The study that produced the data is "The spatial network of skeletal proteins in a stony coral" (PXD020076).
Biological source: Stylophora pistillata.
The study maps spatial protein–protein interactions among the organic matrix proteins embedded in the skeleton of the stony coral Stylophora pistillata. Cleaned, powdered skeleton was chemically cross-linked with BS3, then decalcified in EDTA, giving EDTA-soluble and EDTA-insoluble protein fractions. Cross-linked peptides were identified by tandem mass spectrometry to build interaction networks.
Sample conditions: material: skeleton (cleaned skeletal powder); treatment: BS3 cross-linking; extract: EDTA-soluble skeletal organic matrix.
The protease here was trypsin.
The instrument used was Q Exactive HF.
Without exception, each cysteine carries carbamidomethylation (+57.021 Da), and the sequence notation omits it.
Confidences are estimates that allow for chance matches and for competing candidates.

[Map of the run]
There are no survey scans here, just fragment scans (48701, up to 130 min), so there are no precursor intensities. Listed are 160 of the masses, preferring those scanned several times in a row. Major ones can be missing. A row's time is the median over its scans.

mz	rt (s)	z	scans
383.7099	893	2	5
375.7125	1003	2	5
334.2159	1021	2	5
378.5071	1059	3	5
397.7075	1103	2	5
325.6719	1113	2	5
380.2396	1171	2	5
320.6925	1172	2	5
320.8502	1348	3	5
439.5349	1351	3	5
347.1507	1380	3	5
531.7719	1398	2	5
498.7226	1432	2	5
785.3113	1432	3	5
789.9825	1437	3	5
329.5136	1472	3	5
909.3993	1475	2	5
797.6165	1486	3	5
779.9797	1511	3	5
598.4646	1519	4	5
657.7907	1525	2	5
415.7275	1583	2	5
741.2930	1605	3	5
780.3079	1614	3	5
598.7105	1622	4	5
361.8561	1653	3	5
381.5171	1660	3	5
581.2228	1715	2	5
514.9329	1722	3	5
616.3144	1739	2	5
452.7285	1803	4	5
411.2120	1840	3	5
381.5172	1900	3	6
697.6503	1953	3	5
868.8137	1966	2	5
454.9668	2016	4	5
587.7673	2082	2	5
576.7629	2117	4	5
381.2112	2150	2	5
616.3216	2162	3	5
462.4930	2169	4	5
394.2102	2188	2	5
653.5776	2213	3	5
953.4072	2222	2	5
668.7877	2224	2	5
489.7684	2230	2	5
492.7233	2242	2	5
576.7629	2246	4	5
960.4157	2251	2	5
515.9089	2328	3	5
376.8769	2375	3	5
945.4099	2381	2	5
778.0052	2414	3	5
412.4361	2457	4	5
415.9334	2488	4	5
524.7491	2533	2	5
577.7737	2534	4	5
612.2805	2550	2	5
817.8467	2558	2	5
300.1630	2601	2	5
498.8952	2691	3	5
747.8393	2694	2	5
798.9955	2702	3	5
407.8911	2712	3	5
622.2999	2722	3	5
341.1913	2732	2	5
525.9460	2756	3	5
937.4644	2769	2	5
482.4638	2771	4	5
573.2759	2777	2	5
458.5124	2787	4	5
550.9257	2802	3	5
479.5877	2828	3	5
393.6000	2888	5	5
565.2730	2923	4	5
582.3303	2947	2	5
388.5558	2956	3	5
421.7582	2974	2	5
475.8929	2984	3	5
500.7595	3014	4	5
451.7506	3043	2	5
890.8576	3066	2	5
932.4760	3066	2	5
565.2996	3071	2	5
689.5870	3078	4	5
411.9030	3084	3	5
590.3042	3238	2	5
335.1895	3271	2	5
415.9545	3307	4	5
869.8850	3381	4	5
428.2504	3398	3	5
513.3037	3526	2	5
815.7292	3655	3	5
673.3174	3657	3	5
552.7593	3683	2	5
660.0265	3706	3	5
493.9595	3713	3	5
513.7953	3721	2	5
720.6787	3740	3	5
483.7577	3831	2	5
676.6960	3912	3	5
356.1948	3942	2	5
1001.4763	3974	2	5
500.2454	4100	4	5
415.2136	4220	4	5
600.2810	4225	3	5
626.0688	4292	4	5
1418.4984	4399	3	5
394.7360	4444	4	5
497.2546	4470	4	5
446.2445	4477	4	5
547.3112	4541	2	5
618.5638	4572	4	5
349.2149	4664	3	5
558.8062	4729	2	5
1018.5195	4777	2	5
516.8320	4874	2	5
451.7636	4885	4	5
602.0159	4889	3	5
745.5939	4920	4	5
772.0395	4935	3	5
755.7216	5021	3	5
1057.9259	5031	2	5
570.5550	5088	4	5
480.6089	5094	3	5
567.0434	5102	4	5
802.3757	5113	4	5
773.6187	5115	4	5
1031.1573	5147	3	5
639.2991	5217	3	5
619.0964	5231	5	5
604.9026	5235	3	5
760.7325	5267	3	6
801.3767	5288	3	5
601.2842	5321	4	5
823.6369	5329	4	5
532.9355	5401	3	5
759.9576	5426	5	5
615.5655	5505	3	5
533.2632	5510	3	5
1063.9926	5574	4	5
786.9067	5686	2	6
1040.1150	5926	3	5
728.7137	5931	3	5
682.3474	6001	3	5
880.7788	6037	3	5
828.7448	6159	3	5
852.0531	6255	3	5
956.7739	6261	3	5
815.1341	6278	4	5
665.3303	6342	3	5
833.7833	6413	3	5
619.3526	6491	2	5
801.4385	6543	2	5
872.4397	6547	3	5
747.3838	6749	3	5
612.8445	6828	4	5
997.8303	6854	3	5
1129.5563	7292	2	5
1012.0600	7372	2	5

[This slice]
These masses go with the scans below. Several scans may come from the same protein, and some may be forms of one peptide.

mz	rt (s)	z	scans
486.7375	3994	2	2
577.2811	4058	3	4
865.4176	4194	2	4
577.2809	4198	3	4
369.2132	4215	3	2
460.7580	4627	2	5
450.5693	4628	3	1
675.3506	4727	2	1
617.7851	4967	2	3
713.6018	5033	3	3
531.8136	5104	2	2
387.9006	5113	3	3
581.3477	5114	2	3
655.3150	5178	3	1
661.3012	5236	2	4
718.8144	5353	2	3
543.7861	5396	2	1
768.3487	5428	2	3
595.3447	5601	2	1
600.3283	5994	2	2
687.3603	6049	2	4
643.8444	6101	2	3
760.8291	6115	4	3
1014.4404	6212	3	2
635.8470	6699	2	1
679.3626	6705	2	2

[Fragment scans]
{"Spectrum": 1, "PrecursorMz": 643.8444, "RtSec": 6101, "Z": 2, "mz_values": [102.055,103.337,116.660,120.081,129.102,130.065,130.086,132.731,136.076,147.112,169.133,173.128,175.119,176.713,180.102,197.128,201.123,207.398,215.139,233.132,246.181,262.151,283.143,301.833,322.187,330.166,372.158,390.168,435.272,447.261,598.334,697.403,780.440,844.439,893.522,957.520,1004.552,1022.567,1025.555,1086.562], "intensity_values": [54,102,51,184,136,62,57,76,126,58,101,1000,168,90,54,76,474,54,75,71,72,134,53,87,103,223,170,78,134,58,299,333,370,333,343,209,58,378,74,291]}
Leading candidate: SLEIM[Oxidation]VYLFR
ID confidence: 0.99
Runners-up: none found
Source protein: Uncharacterized protein (AWC38_SpisGene4534, A0A2B4SQ90)
Ion assignments: 102.055 immonium E; 120.081 immonium F; 136.076 immonium Y; 173.128 a2; 175.119 y1; 201.123 b2; 322.187 y2; 330.166 b3; 372.158 internal EIM[Oxidation]-H2O; 390.168 internal EIM[Oxidation]; 435.272 y3; 598.334 y4; 697.403 y5; 780.440 y6-CH4SO; 844.439 y6; 893.522 y7-CH4SO; 957.520 y7; 1022.567 y8-CH4SO; 1086.562 y8

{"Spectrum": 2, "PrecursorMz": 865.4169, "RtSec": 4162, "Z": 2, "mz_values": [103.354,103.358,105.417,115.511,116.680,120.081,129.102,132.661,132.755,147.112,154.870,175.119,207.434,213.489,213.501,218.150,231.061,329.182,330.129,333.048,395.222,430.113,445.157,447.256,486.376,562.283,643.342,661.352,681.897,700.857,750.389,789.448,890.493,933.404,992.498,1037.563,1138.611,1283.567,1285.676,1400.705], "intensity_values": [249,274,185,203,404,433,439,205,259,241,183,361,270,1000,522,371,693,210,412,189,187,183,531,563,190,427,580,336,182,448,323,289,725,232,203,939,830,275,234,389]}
Leading candidate: DDVDFTFTKVDTQAK
ID confidence: 0.99
Runners-up: none found
Source protein: Uncharacterized protein (AWC38_SpisGene4534, A0A2B4SQ90)
Ion assignments: 120.081 immonium F; 129.102 y1-H2O; 147.112 y1; 218.150 y2; 231.061 b2; 329.182 y3-NH3; 330.129 b3; 395.222 y7++; 445.157 b4; 447.256 y4; 562.283 y5; 643.342 y11++; 661.352 y6; 700.857 y12++; 750.389 y13++; 789.448 y7; 890.493 y8; 1037.563 y9; 1138.611 y10; 1283.567 b11; 1285.676 y11; 1400.705 y12

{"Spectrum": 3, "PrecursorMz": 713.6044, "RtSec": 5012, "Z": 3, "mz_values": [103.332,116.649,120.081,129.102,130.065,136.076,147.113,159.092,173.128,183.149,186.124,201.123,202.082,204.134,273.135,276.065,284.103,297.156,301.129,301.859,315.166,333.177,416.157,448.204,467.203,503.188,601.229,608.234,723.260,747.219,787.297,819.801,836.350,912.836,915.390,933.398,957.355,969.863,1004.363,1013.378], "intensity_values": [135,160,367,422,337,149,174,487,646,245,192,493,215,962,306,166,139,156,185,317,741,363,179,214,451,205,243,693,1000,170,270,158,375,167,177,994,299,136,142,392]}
Leading candidate: ISNWDFCDGSSFDCDEGK
ID confidence: 0.99
Runners-up: none found
Source protein: Uncharacterized protein (AWC38_SpisGene4534, A0A2B4SQ90)
Ion assignments: 120.081 immonium F; 129.102 y1-H2O; 147.113 y1; 159.092 immonium W; 173.128 a2; 186.124 y2-H2O; 201.123 b2; 202.082 internal SN; 204.134 y2; 273.135 internal NW-CO; 276.065 internal CD; 297.156 b3-H2O; 301.129 internal NW; 315.166 b3; 333.177 y3; 416.157 internal NWD; 448.204 y4; 503.188 internal SNWD; 608.234 y5; 723.260 y6; 912.836 y15++; 957.355 y8; 1004.363 y17-H2O++

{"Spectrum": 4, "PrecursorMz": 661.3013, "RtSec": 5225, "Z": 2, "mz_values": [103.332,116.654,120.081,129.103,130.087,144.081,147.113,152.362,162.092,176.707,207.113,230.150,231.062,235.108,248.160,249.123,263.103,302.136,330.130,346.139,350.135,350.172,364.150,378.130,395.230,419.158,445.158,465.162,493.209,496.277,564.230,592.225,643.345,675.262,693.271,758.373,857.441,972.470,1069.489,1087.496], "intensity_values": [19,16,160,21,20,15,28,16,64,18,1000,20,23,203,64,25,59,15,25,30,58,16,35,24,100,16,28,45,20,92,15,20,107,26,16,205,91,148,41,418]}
Leading candidate: SFDDVDFTFTK
ID confidence: 0.99
Runners-up: none found
Source protein: Uncharacterized protein (AWC38_SpisGene4534, A0A2B4SQ90)
Ion assignments: 120.081 immonium F; 129.103 y1-H2O; 130.087 y1-NH3; 147.113 y1; 207.113 a2; 230.150 y2-H2O; 231.062 internal DD; 235.108 b2; 248.160 y2; 249.123 internal FT; 263.103 internal FD; 330.130 internal DDV; 346.139 internal DFT-H2O; 350.135 b3; 350.172 internal TFT; 364.150 internal DFT; 378.130 internal FDD; 395.230 y3; 445.158 internal DDVD; 465.162 b4; 496.277 y4; 564.230 b5; 643.345 y5; 758.373 y6; 857.441 y7; 972.470 y8; 1069.489 y9-H2O; 1087.496 y9

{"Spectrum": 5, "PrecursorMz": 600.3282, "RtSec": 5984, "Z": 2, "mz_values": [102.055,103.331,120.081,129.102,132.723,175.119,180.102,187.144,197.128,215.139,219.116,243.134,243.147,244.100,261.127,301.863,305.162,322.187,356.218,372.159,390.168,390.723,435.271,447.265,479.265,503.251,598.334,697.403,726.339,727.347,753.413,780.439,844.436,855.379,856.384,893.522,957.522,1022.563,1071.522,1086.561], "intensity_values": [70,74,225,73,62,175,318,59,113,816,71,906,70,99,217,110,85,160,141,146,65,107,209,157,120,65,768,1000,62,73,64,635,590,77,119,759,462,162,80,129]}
Relative to scan 1, this peptide measures about 87.03 Da lighter. The peaks in common include that scan's y1, y2, y3, y4, y5, y6, y7 and y8. Moved by the same mass: scan 1's b3 to 243.134 (b2 here).
Leading candidate: LEIM[Oxidation]VYLFR
ID confidence: 0.99
Runners-up: none found
Source protein: Uncharacterized protein (AWC38_SpisGene4534, A0A2B4SQ90)
Ion assignments: 102.055 immonium E; 120.081 immonium F; 175.119 y1; 215.139 a2; 243.134 b2; 261.127 internal IM[Oxidation]; 305.162 y2-NH3; 322.187 y2; 356.218 b3; 372.159 internal EIM[Oxidation]-H2O; 390.168 internal EIM[Oxidation]; 435.271 y3; 447.265 y7-CH4SO++; 479.265 y7++; 503.251 b4; 598.334 y4; 697.403 y5; 780.439 y6-CH4SO; 844.436 y6; 893.522 y7-CH4SO; 957.522 y7; 1022.563 y8-CH4SO; 1086.561 y8

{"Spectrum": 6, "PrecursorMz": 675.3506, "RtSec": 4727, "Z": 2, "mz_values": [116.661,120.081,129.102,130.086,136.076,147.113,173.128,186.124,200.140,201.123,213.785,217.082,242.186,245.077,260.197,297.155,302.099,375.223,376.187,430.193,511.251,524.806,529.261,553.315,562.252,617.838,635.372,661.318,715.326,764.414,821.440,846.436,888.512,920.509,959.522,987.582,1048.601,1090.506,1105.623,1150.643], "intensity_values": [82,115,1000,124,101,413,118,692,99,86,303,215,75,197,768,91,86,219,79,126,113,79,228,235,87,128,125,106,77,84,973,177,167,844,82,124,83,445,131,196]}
Leading candidate: DEGKVGEFLDLK
ID confidence: 0.99
Runners-up: none found
Source protein: Uncharacterized protein (AWC38_SpisGene4534, A0A2B4SQ90)
Ion assignments: 120.081 immonium F; 129.102 y1-H2O; 130.086 y1-NH3; 147.113 y1; 186.124 internal GK; 217.082 a2; 242.186 y2-H2O; 245.077 b2; 260.197 y2; 302.099 b3; 375.223 y3; 376.187 internal FLD; 430.193 b4; 511.251 b5-H2O; 524.806 y9++; 529.261 b5; 553.315 y10++; 617.838 y11++; 635.372 y5; 715.326 b7; 764.414 y6; 821.440 y7; 920.509 y8; 1048.601 y9; 1090.506 b10; 1105.623 y10

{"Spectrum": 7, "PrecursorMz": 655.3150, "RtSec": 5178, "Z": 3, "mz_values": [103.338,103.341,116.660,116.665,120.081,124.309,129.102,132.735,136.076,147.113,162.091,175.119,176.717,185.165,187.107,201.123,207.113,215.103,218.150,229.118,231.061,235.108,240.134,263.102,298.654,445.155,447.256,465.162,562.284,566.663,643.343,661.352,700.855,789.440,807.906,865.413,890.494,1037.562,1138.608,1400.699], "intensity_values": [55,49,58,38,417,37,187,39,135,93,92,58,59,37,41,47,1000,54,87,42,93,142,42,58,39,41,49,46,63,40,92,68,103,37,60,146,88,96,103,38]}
Against scan 2, the neutral mass is about 234.10 Da heavier. Shared peaks include that scan's y6, y7, y8, y9, y10, y11++, y12 and y12++. Moved by the same mass: that scan's b2 to 465.162 (b4 here).
Leading candidate: SFDDVDFTFTKVDTQAK
ID confidence: 0.99
Runners-up: none found
Source protein: Uncharacterized protein (AWC38_SpisGene4534, A0A2B4SQ90)
Ion assignments: 120.081 immonium F; 129.102 y1-H2O; 147.113 y1; 187.107 internal DV-CO; 201.123 y2-NH3; 207.113 a2; 215.103 internal DV; 218.150 y2; 231.061 internal DD; 235.108 b2; 263.102 internal FD; 445.155 internal DDVD; 447.256 y4; 465.162 b4; 562.284 y5; 643.343 y11++; 661.352 y6; 700.855 y12++; 789.440 y7; 807.906 y14++; 865.413 y15++; 890.494 y8; 1037.562 y9; 1138.608 y10; 1400.699 y12

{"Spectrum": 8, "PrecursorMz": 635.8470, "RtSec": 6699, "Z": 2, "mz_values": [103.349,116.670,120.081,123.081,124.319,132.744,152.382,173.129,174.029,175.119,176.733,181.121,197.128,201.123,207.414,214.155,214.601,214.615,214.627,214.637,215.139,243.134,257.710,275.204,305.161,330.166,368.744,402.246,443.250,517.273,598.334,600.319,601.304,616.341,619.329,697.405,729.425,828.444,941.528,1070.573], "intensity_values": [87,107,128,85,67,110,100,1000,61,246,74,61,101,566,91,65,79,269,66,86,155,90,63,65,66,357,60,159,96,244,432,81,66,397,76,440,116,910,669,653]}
Relative to scan 1, the neutral mass is about 15.99 Da lighter. Shared peaks include that scan's b2, b3, y1, y4 and y5. Moved by the same mass: scan 1's y6 to 828.444, y7 to 941.528, y8 to 1070.573.
Leading candidate: SLEIMVYLFR
ID confidence: 0.99
Runners-up: none found
Source protein: Uncharacterized protein (AWC38_SpisGene4534, A0A2B4SQ90)
Ion assignments: 120.081 immonium F; 173.129 a2; 175.119 y1; 201.123 b2; 215.139 internal LE-CO; 243.134 internal LE; 305.161 y2-NH3; 330.166 b3; 443.250 b4; 598.334 y4; 697.405 y5; 828.444 y6; 941.528 y7; 1070.573 y8

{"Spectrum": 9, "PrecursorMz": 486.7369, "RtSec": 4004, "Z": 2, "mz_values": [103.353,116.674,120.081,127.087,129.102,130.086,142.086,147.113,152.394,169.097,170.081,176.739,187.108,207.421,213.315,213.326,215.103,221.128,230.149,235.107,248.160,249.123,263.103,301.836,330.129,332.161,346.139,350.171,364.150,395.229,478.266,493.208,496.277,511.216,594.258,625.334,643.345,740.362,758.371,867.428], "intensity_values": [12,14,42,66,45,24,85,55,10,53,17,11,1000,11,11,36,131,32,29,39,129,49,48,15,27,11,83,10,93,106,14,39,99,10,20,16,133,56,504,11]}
Relative to scan 4, this peptide measures about 349.13 Da lighter. The peaks in common include scan 4's y1, y2, y3, y4, y5 and y6. Moved by the same mass: that scan's b5 to 215.103 (b2 here).
Leading candidate: DVDFTFTK
ID confidence: 0.99
Runners-up: none found
Source protein: Uncharacterized protein (AWC38_SpisGene4534, A0A2B4SQ90)
Ion assignments: 120.081 immonium F; 129.102 y1-H2O; 130.086 y1-NH3; 147.113 y1; 187.108 a2; 215.103 b2; 221.128 internal FT-CO; 230.149 y2-H2O; 235.107 internal DF-CO; 248.160 y2; 249.123 internal FT; 263.103 internal DF; 330.129 b3; 332.161 internal TFT-H2O; 346.139 internal DFT-H2O; 350.171 internal TFT; 364.150 internal DFT; 395.229 y3; 478.266 y4-H2O; 496.277 y4; 511.216 internal DFTF; 625.334 y5-H2O; 643.345 y5; 740.362 y6-H2O; 758.371 y6

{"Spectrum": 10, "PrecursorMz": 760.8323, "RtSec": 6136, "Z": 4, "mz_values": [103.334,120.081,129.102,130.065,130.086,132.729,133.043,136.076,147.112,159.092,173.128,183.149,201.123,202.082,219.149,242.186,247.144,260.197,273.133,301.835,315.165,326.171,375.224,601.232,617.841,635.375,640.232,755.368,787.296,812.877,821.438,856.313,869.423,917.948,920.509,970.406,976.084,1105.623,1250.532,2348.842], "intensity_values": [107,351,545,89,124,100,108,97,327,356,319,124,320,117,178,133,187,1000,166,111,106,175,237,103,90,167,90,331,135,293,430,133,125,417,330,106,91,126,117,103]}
Compared with scan 3, this peptide measures about 901.51 Da heavier. Recurring here: scan 3's b2, b3 and y1. Moved by the same mass: that scan's y2 to 1105.623 (y10 here).
Leading candidate: ISNWDFCDGSSFDCDEGKVGEFLDLK
ID confidence: 0.90
Runners-up: none found
Source protein: Uncharacterized protein (AWC38_SpisGene4534, A0A2B4SQ90)
Ion assignments: 120.081 immonium F; 129.102 y1-H2O; 130.086 y1-NH3; 133.043 immonium C(cam); 147.112 y1; 159.092 immonium W; 173.128 a2; 201.123 b2; 202.082 internal SN; 242.186 y2-H2O; 260.197 y2; 315.165 b3; 375.224 y3; 617.841 y11++; 635.375 y5; 755.368 y13++; 812.877 y14++; 821.438 y7; 920.509 y8; 1105.623 y10

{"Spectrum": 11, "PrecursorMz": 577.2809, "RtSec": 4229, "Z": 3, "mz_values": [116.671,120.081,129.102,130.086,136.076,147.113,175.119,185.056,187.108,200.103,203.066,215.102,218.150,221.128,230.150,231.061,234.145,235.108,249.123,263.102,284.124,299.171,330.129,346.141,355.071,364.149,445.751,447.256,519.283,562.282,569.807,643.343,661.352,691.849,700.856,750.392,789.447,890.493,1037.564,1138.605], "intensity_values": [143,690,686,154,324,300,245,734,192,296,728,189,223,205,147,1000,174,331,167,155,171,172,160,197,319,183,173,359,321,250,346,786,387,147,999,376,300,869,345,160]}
The same neutral mass as scan 2, in a different charge state. Recurring here: scan 2's y6, y7, y8, y9, y10, y11++, y12++ and y13++.
Leading candidate: DDVDFTFTKVDTQAK
ID confidence: 0.99
Runners-up: none found
Source protein: Uncharacterized protein (AWC38_SpisGene4534, A0A2B4SQ90)
Ion assignments: 120.081 immonium F; 129.102 y1-H2O; 130.086 y1-NH3; 147.113 y1; 187.108 internal DV-CO; 200.103 internal QA; 203.066 a2; 215.102 internal DV; 218.150 y2; 221.128 internal FT-CO; 230.150 internal TK; 231.061 b2; 235.108 internal DF-CO; 249.123 internal FT; 263.102 internal DF; 330.129 b3; 346.141 internal DFT-H2O; 364.149 internal DFT; 445.751 y8++; 447.256 y4; 519.283 y9++; 562.282 y5; 569.807 y10++; 643.343 y11++; 661.352 y6; 691.849 y12-H2O++; 700.856 y12++; 750.392 y13++; 789.447 y7; 890.493 y8; 1037.564 y9; 1138.605 y10

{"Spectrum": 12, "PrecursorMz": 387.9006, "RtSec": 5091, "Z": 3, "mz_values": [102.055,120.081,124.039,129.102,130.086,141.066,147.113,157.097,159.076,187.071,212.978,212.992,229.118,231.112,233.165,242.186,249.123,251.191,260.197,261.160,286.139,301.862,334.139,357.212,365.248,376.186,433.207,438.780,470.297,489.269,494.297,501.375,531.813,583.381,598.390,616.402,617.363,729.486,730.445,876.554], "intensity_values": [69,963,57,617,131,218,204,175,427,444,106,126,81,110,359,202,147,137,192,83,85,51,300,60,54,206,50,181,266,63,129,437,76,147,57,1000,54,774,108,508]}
Leading candidate: VGEFLDLKLK
ID confidence: 0.99
Runners-up: none found
Source protein: Uncharacterized protein (AWC38_SpisGene4534, A0A2B4SQ90)
Ion assignments: 102.055 immonium E; 120.081 immonium F; 129.102 a2; 130.086 y1-NH3; 147.113 y1; 157.097 b2; 159.076 internal GE-CO; 187.071 internal GE; 229.118 internal LD; 233.165 internal FL-CO; 242.186 y2-H2O; 251.191 y4++; 260.197 y2; 261.160 internal FL; 286.139 b3; 334.139 internal GEF; 357.212 internal DLK; 365.248 y6++; 376.186 internal FLD; 433.207 b4; 438.780 y7++; 470.297 internal LDLK; 489.269 internal FLDL; 494.297 y8-H2O++; 501.375 y4; 531.813 y9++; 598.390 y5-H2O; 616.402 y5; 729.486 y6; 876.554 y7

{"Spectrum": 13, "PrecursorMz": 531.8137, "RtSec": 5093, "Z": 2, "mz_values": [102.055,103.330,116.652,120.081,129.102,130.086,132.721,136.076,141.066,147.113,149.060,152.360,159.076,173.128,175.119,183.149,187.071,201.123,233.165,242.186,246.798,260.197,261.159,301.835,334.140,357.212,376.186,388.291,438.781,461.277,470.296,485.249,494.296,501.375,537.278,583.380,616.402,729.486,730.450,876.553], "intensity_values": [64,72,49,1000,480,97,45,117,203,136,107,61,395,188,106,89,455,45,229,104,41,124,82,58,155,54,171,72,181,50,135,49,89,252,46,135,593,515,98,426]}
Against scan 12, the neutral mass is about 99.07 Da lighter. Shared peaks include scan 12's y1, y2, y4, y5, y6, y7 and y7++. Shifted by that mass: scan 12's b3 to 187.071 (b2 here), b4 to 334.140 (b3 here).
Leading candidate: GEFLDLKLK
ID confidence: 0.99
Runners-up: none found
Source protein: Uncharacterized protein (AWC38_SpisGene4534, A0A2B4SQ90)
Ion assignments: 102.055 immonium E; 120.081 immonium F; 129.102 y1-H2O; 130.086 y1-NH3; 147.113 y1; 159.076 a2; 187.071 b2; 233.165 internal FL-CO; 242.186 y2-H2O; 260.197 y2; 261.159 internal FL; 334.140 b3; 357.212 internal DLK; 376.186 internal FLD; 388.291 y3; 438.781 y7++; 470.296 internal LDLK; 494.296 y8-H2O++; 501.375 y4; 616.402 y5; 729.486 y6; 876.553 y7

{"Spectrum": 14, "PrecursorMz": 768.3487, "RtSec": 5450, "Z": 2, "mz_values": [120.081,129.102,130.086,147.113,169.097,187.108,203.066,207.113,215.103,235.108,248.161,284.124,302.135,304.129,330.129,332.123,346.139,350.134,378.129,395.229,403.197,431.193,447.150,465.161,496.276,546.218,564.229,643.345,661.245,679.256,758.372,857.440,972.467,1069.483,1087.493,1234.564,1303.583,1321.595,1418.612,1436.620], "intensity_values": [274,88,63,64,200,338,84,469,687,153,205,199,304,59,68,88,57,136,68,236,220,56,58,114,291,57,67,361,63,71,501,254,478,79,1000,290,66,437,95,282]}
Against scan 4, the neutral mass is about 214.09 Da heavier. Shared peaks include scan 4's y2, y3, y4, y5, y6, y7, y8 and y9. Shifted by that mass: scan 4's b3 to 564.229 (b5 here), b4 to 679.256 (b6 here).
Leading candidate: VDSFDDVDFTFTK
ID confidence: 0.99
Runners-up: none found
Source protein: Uncharacterized protein (AWC38_SpisGene4534, A0A2B4SQ90)
Ion assignments: 120.081 immonium F; 129.102 y1-H2O; 130.086 y1-NH3; 147.113 y1; 187.108 a2; 203.066 internal DS; 207.113 internal SF-CO; 215.103 b2; 235.108 internal SF; 248.161 y2; 284.124 b3-H2O; 302.135 b3; 330.129 internal DDV; 332.123 internal DSF-H2O; 350.134 internal DSF; 378.129 internal FDD; 395.229 y3; 431.193 b4-H2O; 465.161 internal DSFD; 496.276 y4; 546.218 b5-H2O; 564.229 b5; 643.345 y5; 661.245 b6-H2O; 679.256 b6; 758.372 y6; 857.440 y7; 972.467 y8; 1069.483 y9-H2O; 1087.493 y9; 1234.564 y10; 1303.583 y11-H2O; 1321.595 y11; 1418.612 y12-H2O; 1436.620 y12

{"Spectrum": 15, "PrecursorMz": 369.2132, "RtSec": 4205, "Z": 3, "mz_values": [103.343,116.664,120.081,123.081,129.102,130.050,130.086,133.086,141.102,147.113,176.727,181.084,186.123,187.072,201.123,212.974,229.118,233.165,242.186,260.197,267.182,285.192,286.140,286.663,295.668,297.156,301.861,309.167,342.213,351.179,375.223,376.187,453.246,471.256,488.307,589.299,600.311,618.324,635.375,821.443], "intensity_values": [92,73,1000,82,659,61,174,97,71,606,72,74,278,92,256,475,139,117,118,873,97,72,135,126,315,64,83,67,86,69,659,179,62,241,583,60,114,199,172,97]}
Against scan 6, the neutral mass is about 244.07 Da lighter. Recurring here: scan 6's y1, y2, y3, y5 and y7. Moved by the same mass: scan 6's b4 to 186.123 (b2 here), b5 to 285.192 (b3 here), b7 to 471.256 (b5 here).
Leading candidate: GKVGEFLDLK
ID confidence: 0.99
Runners-up: none found
Source protein: Uncharacterized protein (AWC38_SpisGene4534, A0A2B4SQ90)
Ion assignments: 120.081 immonium F; 129.102 y1-H2O; 130.086 y1-NH3; 147.113 y1; 186.123 b2; 187.072 internal GE; 201.123 internal LD-CO; 229.118 internal LD; 242.186 y2-H2O; 260.197 y2; 267.182 b3-H2O; 285.192 b3; 286.140 internal VGE; 342.213 b4; 375.223 y3; 376.187 internal FLD; 453.246 b5-H2O; 471.256 b5; 488.307 y4; 600.311 b6-H2O; 618.324 b6; 635.375 y5; 821.443 y7

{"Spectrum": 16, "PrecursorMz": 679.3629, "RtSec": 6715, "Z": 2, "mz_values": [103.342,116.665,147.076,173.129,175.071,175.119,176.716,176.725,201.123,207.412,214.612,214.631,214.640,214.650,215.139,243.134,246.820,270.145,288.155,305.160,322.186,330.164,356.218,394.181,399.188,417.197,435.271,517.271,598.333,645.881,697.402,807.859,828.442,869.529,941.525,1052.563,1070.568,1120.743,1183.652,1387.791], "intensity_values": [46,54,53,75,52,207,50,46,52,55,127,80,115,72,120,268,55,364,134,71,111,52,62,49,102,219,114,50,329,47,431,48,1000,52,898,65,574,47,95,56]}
Compared with scan 8, the neutral mass is about 87.03 Da heavier. The peaks in common include that scan's y1, y4, y5, y6, y7 and y8. Shifted by that mass: scan 8's b2 to 288.155 (b3 here), b3 to 417.197 (b4 here).
Leading candidate: SSLEIMVYLFR
ID confidence: 0.99
Runners-up: none found
Source protein: Uncharacterized protein (AWC38_SpisGene4534, A0A2B4SQ90)
Ion assignments: 147.076 a2; 173.129 internal SL-CO; 175.071 b2; 175.119 y1; 201.123 internal SL; 215.139 internal LE-CO; 243.134 internal LE; 270.145 b3-H2O; 288.155 b3; 305.160 y2-NH3; 322.186 y2; 330.164 internal SLE; 356.218 internal LEI; 394.181 internal MVY; 399.188 b4-H2O; 417.197 b4; 435.271 y3; 598.333 y4; 697.402 y5; 828.442 y6; 941.525 y7; 1052.563 y8-H2O; 1070.568 y8; 1183.652 y9

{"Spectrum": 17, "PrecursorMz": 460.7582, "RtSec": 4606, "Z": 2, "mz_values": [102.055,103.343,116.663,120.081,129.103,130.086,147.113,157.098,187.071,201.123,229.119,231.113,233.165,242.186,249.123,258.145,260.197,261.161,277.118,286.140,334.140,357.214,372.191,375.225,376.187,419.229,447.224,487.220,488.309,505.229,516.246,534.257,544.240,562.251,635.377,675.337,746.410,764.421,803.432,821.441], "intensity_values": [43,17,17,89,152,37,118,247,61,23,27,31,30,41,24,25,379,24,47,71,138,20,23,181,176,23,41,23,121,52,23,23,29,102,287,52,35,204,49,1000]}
Compared with scan 15, the neutral mass is about 185.12 Da lighter. Shared peaks include that scan's y1, y2, y3, y4, y5 and y7. Moved by the same mass: that scan's b4 to 157.098 (b2 here), b5 to 286.140 (b3 here).
Leading candidate: VGEFLDLK
ID confidence: 0.99
Runners-up: none found
Source protein: Uncharacterized protein (AWC38_SpisGene4534, A0A2B4SQ90)
Ion assignments: 102.055 immonium E; 120.081 immonium F; 129.103 a2; 130.086 y1-NH3; 147.113 y1; 157.098 b2; 187.071 internal GE; 201.123 internal LD-CO; 229.119 internal LD; 233.165 internal FL-CO; 242.186 y2-H2O; 249.123 internal EF-CO; 258.145 a3; 260.197 y2; 261.161 internal FL; 277.118 internal EF; 286.140 b3; 334.140 internal GEF; 357.214 y3-H2O; 375.225 y3; 376.187 internal FLD; 447.224 internal GEFL; 488.309 y4; 505.229 internal EFLD; 635.377 y5; 746.410 y6-H2O; 764.421 y6; 803.432 y7-H2O; 821.441 y7

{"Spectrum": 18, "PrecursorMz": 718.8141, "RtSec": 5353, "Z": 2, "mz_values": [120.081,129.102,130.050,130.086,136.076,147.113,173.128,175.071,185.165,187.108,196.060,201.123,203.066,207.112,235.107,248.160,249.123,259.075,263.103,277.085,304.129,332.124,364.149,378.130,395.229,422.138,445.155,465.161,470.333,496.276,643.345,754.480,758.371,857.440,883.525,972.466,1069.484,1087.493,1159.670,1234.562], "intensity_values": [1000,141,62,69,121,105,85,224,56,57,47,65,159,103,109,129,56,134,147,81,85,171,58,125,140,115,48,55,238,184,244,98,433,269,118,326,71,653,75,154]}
Compared with scan 14, the neutral mass is about 99.07 Da lighter. Shared peaks include scan 14's y3, y4, y5, y6, y7, y8, y9 and y10. Shifted by that mass: that scan's b3 to 203.066 (b2 here), b5 to 465.161 (b4 here).
Leading candidate: DSFDDVDFTFTK
ID confidence: 0.99
Runners-up: none found
Source protein: Uncharacterized protein (AWC38_SpisGene4534, A0A2B4SQ90)
Ion assignments: 120.081 immonium F; 129.102 y1-H2O; 130.086 y1-NH3; 147.113 y1; 175.071 a2; 203.066 b2; 207.112 internal SF-CO; 235.107 internal SF; 248.160 y2; 249.123 internal FT; 263.103 internal FD; 332.124 b3-H2O; 364.149 internal DFT; 378.130 internal FDD; 395.229 y3; 445.155 internal DDVD; 465.161 b4; 496.276 y4; 643.345 y5; 758.371 y6; 857.440 y7; 972.466 y8; 1069.484 y9-H2O; 1087.493 y9; 1234.562 y10

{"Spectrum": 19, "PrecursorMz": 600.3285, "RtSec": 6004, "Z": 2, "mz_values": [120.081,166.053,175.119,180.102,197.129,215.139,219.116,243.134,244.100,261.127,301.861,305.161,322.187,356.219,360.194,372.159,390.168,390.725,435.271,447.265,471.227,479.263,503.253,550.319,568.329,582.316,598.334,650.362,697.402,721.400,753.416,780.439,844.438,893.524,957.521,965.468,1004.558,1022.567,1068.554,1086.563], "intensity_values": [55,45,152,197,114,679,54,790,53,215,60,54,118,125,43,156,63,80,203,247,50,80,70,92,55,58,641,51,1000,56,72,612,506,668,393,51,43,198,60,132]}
Same precursor as scan 5 and at about the same time. Recurring here: that scan's y2, y3, y4, y5, y6, y7, y7++ and y8.
Leading candidate: LEIM[Oxidation]VYLFR
ID confidence: 0.99
Runners-up: none found
Source protein: Uncharacterized protein (AWC38_SpisGene4534, A0A2B4SQ90)
Ion assignments: 120.081 immonium F; 175.119 y1; 215.139 a2; 243.134 b2; 261.127 internal IM[Oxidation]; 305.161 y2-NH3; 322.187 y2; 356.219 b3; 360.194 internal IM[Oxidation]V; 372.159 internal EIM[Oxidation]-H2O; 390.168 internal EIM[Oxidation]; 435.271 y3; 447.265 y7-CH4SO++; 479.263 y7++; 503.253 b4; 568.329 p-CH4SO++; 598.334 y4; 697.402 y5; 780.439 y6-CH4SO; 844.438 y6; 893.524 y7-CH4SO; 957.521 y7; 1022.567 y8-CH4SO; 1068.554 y8-H2O; 1086.563 y8

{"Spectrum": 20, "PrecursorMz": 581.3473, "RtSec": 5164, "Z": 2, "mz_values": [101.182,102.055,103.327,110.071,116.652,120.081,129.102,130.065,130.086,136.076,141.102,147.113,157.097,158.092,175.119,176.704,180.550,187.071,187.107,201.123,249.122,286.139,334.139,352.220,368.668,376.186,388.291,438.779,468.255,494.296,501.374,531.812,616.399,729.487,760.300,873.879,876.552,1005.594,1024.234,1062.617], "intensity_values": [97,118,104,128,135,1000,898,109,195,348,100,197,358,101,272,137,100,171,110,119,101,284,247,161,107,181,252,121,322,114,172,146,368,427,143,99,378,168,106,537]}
The same neutral mass as scan 12, in a different charge state. Recurring here: scan 12's b3, y1, y4, y5, y6, y7, y7++ and y9++.
Leading candidate: VGEFLDLKLK
ID confidence: 0.99
Runners-up: none found
Source protein: Uncharacterized protein (AWC38_SpisGene4534, A0A2B4SQ90)
Ion assignments: 102.055 immonium E; 120.081 immonium F; 129.102 a2; 130.086 y1-NH3; 147.113 y1; 157.097 b2; 187.071 internal GE; 286.139 b3; 334.139 internal GEF; 376.186 internal FLD; 388.291 y3; 438.779 y7++; 494.296 y8-H2O++; 501.374 y4; 531.812 y9++; 616.399 y5; 729.487 y6; 876.552 y7; 1005.594 y8; 1062.617 y9

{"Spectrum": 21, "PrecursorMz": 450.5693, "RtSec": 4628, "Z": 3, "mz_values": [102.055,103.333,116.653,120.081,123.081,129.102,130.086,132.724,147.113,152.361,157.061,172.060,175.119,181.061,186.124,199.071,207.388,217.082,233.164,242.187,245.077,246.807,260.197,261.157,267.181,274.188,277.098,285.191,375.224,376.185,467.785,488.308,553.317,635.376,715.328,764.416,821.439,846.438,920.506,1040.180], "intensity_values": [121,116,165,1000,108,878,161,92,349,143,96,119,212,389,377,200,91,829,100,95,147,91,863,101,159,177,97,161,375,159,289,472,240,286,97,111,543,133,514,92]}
The same neutral mass as scan 6, at another charge, but 2 min earlier. Recurring here: scan 6's y1, y2, y3, y5, y6, y7, y8 and y10++.
Leading candidate: DEGKVGEFLDLK
ID confidence: 0.99
Runners-up: none found
Source protein: Uncharacterized protein (AWC38_SpisGene4534, A0A2B4SQ90)
Ion assignments: 102.055 immonium E; 120.081 immonium F; 129.102 y1-H2O; 130.086 y1-NH3; 147.113 y1; 186.124 internal GK; 217.082 a2; 233.164 internal FL-CO; 242.187 y2-H2O; 245.077 b2; 260.197 y2; 261.157 internal FL; 285.191 internal GKV; 375.224 y3; 376.185 internal FLD; 488.308 y4; 553.317 y10++; 635.376 y5; 715.328 b7; 764.416 y6; 821.439 y7; 920.506 y8

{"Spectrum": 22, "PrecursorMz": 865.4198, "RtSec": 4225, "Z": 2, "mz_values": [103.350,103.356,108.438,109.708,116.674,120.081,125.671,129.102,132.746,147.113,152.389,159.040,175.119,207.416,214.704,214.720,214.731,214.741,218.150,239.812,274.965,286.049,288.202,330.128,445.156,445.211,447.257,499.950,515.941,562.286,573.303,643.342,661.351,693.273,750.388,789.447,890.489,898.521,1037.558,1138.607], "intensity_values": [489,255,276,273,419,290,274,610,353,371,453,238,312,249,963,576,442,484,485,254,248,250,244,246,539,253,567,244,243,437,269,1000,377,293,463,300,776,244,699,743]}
Same neutral mass as scan 11, at another charge and at about the same time. Shared peaks include scan 11's y5, y6, y7, y8, y9, y10, y11++ and y13++.
Leading candidate: DDVDFTFTKVDTQAK
ID confidence: 0.99
Runners-up: none found
Source protein: Uncharacterized protein (AWC38_SpisGene4534, A0A2B4SQ90)
Ion assignments: 120.081 immonium F; 129.102 y1-H2O; 147.113 y1; 218.150 y2; 330.128 b3; 445.156 b4; 447.257 y4; 562.286 y5; 643.342 y11++; 661.351 y6; 693.273 b6; 750.388 y13++; 789.447 y7; 890.489 y8; 1037.558 y9; 1138.607 y10

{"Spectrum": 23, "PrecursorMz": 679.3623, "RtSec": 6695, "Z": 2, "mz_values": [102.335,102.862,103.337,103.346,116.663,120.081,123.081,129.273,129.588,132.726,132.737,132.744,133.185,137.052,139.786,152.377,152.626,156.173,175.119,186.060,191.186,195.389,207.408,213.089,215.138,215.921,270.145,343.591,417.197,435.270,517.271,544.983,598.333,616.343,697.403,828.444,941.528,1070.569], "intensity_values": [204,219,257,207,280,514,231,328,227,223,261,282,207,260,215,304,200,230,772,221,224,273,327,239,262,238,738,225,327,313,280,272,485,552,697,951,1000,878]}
The same precursor as scan 16 and at about the same time. Recurring here: that scan's b4, y1, y3, y4, y5, y6, y7 and y8.
Leading candidate: SSLEIMVYLFR
ID confidence: 0.99
Runners-up: none found
Source protein: Uncharacterized protein (AWC38_SpisGene4534, A0A2B4SQ90)
Ion assignments: 120.081 immonium F; 175.119 y1; 270.145 b3-H2O; 417.197 b4; 435.270 y3; 598.333 y4; 697.403 y5; 828.444 y6; 941.528 y7; 1070.569 y8

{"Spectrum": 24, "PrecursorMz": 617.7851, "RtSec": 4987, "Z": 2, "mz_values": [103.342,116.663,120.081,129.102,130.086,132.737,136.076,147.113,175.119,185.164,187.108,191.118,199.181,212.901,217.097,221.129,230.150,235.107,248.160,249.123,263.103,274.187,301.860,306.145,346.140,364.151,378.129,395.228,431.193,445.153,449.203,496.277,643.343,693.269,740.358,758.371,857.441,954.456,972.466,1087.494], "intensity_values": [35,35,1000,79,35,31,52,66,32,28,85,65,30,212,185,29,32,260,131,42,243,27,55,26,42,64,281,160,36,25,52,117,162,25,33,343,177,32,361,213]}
Against scan 4, this peptide measures about 87.03 Da lighter. Recurring here: that scan's y2, y3, y4, y5, y6, y7, y8 and y9. Moved by the same mass: scan 4's b3 to 263.103 (b2 here), b4 to 378.129 (b3 here).
Leading candidate: FDDVDFTFTK
ID confidence: 0.99
Runners-up: none found
Source protein: Uncharacterized protein (AWC38_SpisGene4534, A0A2B4SQ90)
Ion assignments: 120.081 immonium F; 129.102 y1-H2O; 130.086 y1-NH3; 147.113 y1; 221.129 internal FT-CO; 230.150 y2-H2O; 235.107 a2; 248.160 y2; 249.123 internal FT; 263.103 b2; 346.140 internal DFT-H2O; 364.151 internal DFT; 378.129 b3; 395.228 y3; 445.153 internal DDVD; 496.277 y4; 643.343 y5; 740.358 y6-H2O; 758.371 y6; 857.441 y7; 954.456 y8-H2O; 972.466 y8; 1087.494 y9

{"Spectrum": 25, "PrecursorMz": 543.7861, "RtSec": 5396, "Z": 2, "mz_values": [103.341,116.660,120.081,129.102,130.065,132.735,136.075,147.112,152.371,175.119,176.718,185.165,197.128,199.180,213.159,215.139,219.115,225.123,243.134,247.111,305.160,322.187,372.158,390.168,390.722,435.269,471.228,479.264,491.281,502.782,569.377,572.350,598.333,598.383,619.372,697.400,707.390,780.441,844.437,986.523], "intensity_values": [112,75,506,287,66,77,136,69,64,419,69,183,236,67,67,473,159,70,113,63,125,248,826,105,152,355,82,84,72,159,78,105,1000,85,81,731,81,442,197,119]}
Against scan 5, the neutral mass is about 113.08 Da lighter. The peaks in common include that scan's y1, y2, y3, y4, y5, y6 and y7++. Shifted by that mass: scan 5's b3 to 243.134 (b2 here), b4 to 390.168 (b3 here).
Leading candidate: EIM[Oxidation]VYLFR
ID confidence: 0.99
Runners-up: none found
Source protein: Uncharacterized protein (AWC38_SpisGene4534, A0A2B4SQ90)
Ion assignments: 120.081 immonium F; 136.075 immonium Y; 175.119 y1; 215.139 a2; 219.115 internal M[Oxidation]V-CO; 225.123 b2-H2O; 243.134 b2; 247.111 internal M[Oxidation]V; 305.160 y2-NH3; 322.187 y2; 372.158 b3-H2O; 390.168 b3; 435.269 y3; 471.228 b4-H2O; 479.264 y7++; 598.333 y4; 697.400 y5; 780.441 y6-CH4SO; 844.437 y6

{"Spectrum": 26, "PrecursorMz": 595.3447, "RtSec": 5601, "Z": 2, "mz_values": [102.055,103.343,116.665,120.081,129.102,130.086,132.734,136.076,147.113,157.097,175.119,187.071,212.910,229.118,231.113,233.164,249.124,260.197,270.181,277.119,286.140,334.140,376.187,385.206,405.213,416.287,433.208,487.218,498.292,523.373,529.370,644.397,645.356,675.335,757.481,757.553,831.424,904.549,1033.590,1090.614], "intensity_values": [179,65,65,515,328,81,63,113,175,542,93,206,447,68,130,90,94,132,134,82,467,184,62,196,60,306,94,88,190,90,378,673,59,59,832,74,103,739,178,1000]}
Relative to scan 20, this peptide measures about 27.99 Da heavier. Shared peaks include scan 20's b2, b3 and y1. Moved by the same mass: scan 20's y3 to 416.287, y4 to 529.370, y5 to 644.397, y6 to 757.481, y7 to 904.549.
Leading candidate: VGEFLDLK[Formyl]LK
ID confidence: 0.90
Runners-up: none found
Source protein: Uncharacterized protein (AWC38_SpisGene4534, A0A2B4SQ90)
Ion assignments: 102.055 immonium E; 120.081 immonium F; 129.102 a2; 130.086 y1-NH3; 147.113 y1; 157.097 b2; 187.071 internal GE; 229.118 internal LD; 249.124 internal EF-CO; 260.197 y2; 270.181 internal LK[Formyl]; 277.119 internal EF; 286.140 b3; 334.140 internal GEF; 376.187 internal FLD; 385.206 internal DLK[Formyl]; 405.213 a4; 416.287 y3; 433.208 b4; 498.292 internal LDLK[Formyl]; 529.370 y4; 644.397 y5; 757.481 y6; 904.549 y7; 1033.590 y8; 1090.614 y9

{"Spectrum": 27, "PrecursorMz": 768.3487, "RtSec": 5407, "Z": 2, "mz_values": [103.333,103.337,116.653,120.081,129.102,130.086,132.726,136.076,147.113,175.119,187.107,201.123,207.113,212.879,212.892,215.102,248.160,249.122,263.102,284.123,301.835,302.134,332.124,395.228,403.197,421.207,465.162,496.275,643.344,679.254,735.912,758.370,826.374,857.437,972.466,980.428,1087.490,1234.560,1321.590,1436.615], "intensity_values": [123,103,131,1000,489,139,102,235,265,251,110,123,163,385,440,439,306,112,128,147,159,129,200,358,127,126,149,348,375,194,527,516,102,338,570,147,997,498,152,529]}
Same precursor as scan 14. Shared peaks include that scan's y5, y6, y7, y8, y9, y10, y11 and y12.
Leading candidate: VDSFDDVDFTFTK
ID confidence: 0.99
Runners-up: none found
Source protein: Uncharacterized protein (AWC38_SpisGene4534, A0A2B4SQ90)
Ion assignments: 120.081 immonium F; 129.102 y1-H2O; 130.086 y1-NH3; 147.113 y1; 187.107 a2; 215.102 b2; 248.160 y2; 249.122 internal FT; 263.102 internal FD; 284.123 b3-H2O; 302.134 b3; 395.228 y3; 465.162 internal DSFD; 496.275 y4; 643.344 y5; 679.254 b6; 758.370 y6; 857.437 y7; 972.466 y8; 1087.490 y9; 1234.560 y10; 1321.590 y11; 1436.615 y12

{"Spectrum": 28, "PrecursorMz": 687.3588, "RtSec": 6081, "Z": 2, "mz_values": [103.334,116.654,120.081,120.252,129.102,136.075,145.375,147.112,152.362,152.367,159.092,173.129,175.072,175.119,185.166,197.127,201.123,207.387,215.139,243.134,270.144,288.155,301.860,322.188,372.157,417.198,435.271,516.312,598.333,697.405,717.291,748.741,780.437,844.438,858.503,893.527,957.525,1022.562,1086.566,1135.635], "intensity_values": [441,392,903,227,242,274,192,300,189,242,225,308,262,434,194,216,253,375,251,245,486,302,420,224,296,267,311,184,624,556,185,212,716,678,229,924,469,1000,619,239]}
Against scan 16, the neutral mass is about 15.99 Da heavier. Recurring here: that scan's b2, b3, b4, y1, y2, y3, y4 and y5. Shifted by that mass: scan 16's y6 to 844.438, y7 to 957.525, y8 to 1086.566.
Leading candidate: SSLEIM[Oxidation]VYLFR
ID confidence: 0.99
Runners-up: none found
Source protein: Uncharacterized protein (AWC38_SpisGene4534, A0A2B4SQ90)
Ion assignments: 120.081 immonium F; 136.075 immonium Y; 173.129 internal SL-CO; 175.072 b2; 175.119 y1; 201.123 internal SL; 215.139 internal LE-CO; 243.134 internal LE; 270.144 b3-H2O; 288.155 b3; 322.188 y2; 417.198 b4; 435.271 y3; 598.333 y4; 697.405 y5; 780.437 y6-CH4SO; 844.438 y6; 893.527 y7-CH4SO; 957.525 y7; 1022.562 y8-CH4SO; 1086.566 y8

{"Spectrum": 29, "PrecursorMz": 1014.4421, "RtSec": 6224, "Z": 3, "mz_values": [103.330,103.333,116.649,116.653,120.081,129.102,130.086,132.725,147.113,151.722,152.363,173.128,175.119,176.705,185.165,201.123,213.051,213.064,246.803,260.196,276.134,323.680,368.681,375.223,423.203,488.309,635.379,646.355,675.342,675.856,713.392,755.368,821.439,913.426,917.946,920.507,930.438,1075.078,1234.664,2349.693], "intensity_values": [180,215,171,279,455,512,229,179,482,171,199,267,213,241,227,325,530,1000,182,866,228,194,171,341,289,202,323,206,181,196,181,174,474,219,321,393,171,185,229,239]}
Leading candidate: ISNWDFCDGSSFDCDEGKVGEFLDLK as its M+1 isotope
ID confidence: 0.90
Runners-up: none found
Source protein: Uncharacterized protein (AWC38_SpisGene4534, A0A2B4SQ90)
Ion assignments: 120.081 immonium F; 129.102 y1-H2O; 130.086 y1-NH3; 147.113 y1; 173.128 a2; 201.123 b2; 260.196 y2; 375.223 y3; 488.309 y4; 635.379 y5; 755.368 y13++; 821.439 y7; 920.507 y8; 1234.664 y11

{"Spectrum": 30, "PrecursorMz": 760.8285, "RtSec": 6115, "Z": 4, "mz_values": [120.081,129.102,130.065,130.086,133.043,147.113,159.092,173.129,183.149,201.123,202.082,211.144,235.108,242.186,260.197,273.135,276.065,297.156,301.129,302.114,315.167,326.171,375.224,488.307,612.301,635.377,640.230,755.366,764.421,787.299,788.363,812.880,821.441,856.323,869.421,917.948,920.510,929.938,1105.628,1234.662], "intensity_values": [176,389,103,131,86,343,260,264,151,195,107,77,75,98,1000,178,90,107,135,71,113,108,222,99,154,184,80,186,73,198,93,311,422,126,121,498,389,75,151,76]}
The same precursor as scan 10 and at about the same time. The peaks in common include scan 10's y2, y3, y5, y7, y8, y10, y13++ and y14++.
Leading candidate: ISNWDFCDGSSFDCDEGKVGEFLDLK
ID confidence: 0.99
Runners-up: none found
Source protein: Uncharacterized protein (AWC38_SpisGene4534, A0A2B4SQ90)
Ion assignments: 120.081 immonium F; 129.102 y1-H2O; 130.086 y1-NH3; 133.043 immonium C(cam); 147.113 y1; 159.092 immonium W; 173.129 a2; 201.123 b2; 202.082 internal SN; 235.108 internal SF; 242.186 y2-H2O; 260.197 y2; 273.135 internal NW-CO; 276.065 internal CD; 297.156 b3-H2O; 301.129 internal NW; 302.114 internal WD; 315.167 b3; 375.224 y3; 488.307 y4; 635.377 y5; 755.366 y13++; 764.421 y6; 812.880 y14++; 821.441 y7; 920.510 y8; 929.938 y16++; 1105.628 y10; 1234.662 y11

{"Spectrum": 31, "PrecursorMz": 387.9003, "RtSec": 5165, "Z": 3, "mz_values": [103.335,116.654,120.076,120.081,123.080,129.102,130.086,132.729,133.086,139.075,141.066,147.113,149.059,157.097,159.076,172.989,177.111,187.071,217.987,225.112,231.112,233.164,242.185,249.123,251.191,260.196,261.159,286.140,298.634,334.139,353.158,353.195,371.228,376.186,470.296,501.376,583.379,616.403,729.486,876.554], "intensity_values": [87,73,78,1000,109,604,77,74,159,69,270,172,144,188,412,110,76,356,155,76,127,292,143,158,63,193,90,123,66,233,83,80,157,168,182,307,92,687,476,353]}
The same precursor as scan 12. The peaks in common include scan 12's b3, y1, y2, y4, y4++, y5, y6 and y7.
Leading candidate: VGEFLDLKLK
ID confidence: 0.99
Runners-up: none found
Source protein: Uncharacterized protein (AWC38_SpisGene4534, A0A2B4SQ90)
Ion assignments: 120.081 immonium F; 129.102 a2; 130.086 y1-NH3; 147.113 y1; 157.097 b2; 159.076 internal GE-CO; 187.071 internal GE; 233.164 internal FL-CO; 242.185 y2-H2O; 251.191 y4++; 260.196 y2; 261.159 internal FL; 286.140 b3; 334.139 internal GEF; 376.186 internal FLD; 470.296 internal LDLK; 501.376 y4; 616.403 y5; 729.486 y6; 876.554 y7

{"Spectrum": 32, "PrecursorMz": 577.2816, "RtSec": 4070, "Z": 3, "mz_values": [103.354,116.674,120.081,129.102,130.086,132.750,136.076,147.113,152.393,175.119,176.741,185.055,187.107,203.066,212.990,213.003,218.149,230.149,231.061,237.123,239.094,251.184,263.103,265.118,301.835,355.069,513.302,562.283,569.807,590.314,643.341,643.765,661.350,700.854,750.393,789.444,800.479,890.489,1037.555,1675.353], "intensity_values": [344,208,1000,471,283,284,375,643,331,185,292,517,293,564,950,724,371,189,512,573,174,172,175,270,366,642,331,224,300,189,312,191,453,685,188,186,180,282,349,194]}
Same neutral mass as scan 22, in a different charge state, but 3 min earlier. The peaks in common include scan 22's y2, y5, y6, y7, y8, y9, y11++ and y13++.
Leading candidate: DDVDFTFTKVDTQAK
ID confidence: 0.99
Runners-up: none found
Source protein: Uncharacterized protein (AWC38_SpisGene4534, A0A2B4SQ90)
Ion assignments: 120.081 immonium F; 129.102 y1-H2O; 130.086 y1-NH3; 147.113 y1; 203.066 a2; 218.149 y2; 230.149 internal TK; 231.061 b2; 263.103 internal DF; 562.283 y5; 569.807 y10++; 643.341 y11++; 661.350 y6; 700.854 y12++; 750.393 y13++; 789.444 y7; 890.489 y8; 1037.555 y9

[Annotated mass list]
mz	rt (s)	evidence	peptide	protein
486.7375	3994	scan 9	DVDFTFTK	Uncharacterized protein (A0A2B4SQ90)
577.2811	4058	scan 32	DDVDFTFTKVDTQAK	Uncharacterized protein (A0A2B4SQ90)
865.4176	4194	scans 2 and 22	DDVDFTFTKVDTQAK	Uncharacterized protein (A0A2B4SQ90)
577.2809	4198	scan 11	DDVDFTFTKVDTQAK	Uncharacterized protein (A0A2B4SQ90)
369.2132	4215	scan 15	GKVGEFLDLK	Uncharacterized protein (A0A2B4SQ90)
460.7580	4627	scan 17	VGEFLDLK	Uncharacterized protein (A0A2B4SQ90)
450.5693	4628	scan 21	DEGKVGEFLDLK	Uncharacterized protein (A0A2B4SQ90)
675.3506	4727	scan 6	DEGKVGEFLDLK	Uncharacterized protein (A0A2B4SQ90)
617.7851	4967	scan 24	FDDVDFTFTK	Uncharacterized protein (A0A2B4SQ90)
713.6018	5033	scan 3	ISNWDFCDGSSFDCDEGK	Uncharacterized protein (A0A2B4SQ90)
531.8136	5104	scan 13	GEFLDLKLK	Uncharacterized protein (A0A2B4SQ90)
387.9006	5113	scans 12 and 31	VGEFLDLKLK	Uncharacterized protein (A0A2B4SQ90)
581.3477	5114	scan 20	VGEFLDLKLK	Uncharacterized protein (A0A2B4SQ90)
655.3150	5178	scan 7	SFDDVDFTFTKVDTQAK	Uncharacterized protein (A0A2B4SQ90)
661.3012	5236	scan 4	SFDDVDFTFTK	Uncharacterized protein (A0A2B4SQ90)
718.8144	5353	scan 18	DSFDDVDFTFTK	Uncharacterized protein (A0A2B4SQ90)
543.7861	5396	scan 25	EIM[Oxidation]VYLFR	Uncharacterized protein (A0A2B4SQ90)
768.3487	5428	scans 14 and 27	VDSFDDVDFTFTK	Uncharacterized protein (A0A2B4SQ90)
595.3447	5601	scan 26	VGEFLDLK[Formyl]LK	Uncharacterized protein (A0A2B4SQ90)
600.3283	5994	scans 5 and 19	LEIM[Oxidation]VYLFR	Uncharacterized protein (A0A2B4SQ90)
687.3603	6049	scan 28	SSLEIM[Oxidation]VYLFR	Uncharacterized protein (A0A2B4SQ90)
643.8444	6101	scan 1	SLEIM[Oxidation]VYLFR	Uncharacterized protein (A0A2B4SQ90)
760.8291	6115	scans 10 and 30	ISNWDFCDGSSFDCDEGKVGEFLDLK	Uncharacterized protein (A0A2B4SQ90)
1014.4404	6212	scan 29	ISNWDFCDGSSFDCDEGKVGEFLDLK as its M+1 isotope	Uncharacterized protein (A0A2B4SQ90)
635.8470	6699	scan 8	SLEIMVYLFR	Uncharacterized protein (A0A2B4SQ90)
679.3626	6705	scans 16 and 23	SSLEIMVYLFR	Uncharacterized protein (A0A2B4SQ90)

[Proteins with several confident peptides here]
- Scans 1, 2, 3, 4, 5, 6, 7, 8, 9, 10, 11, 12, 13, 14, 15, 16, 17, 18, 19, 20, 21, 22, 23, 24, 25, 26, 27, 28, 29, 30, 31 and 32: 18 peptides of Uncharacterized protein (AWC38_SpisGene4534, A0A2B4SQ90). These scans cover residues 124-142, 161-171 and 196-223 of its 363 residues.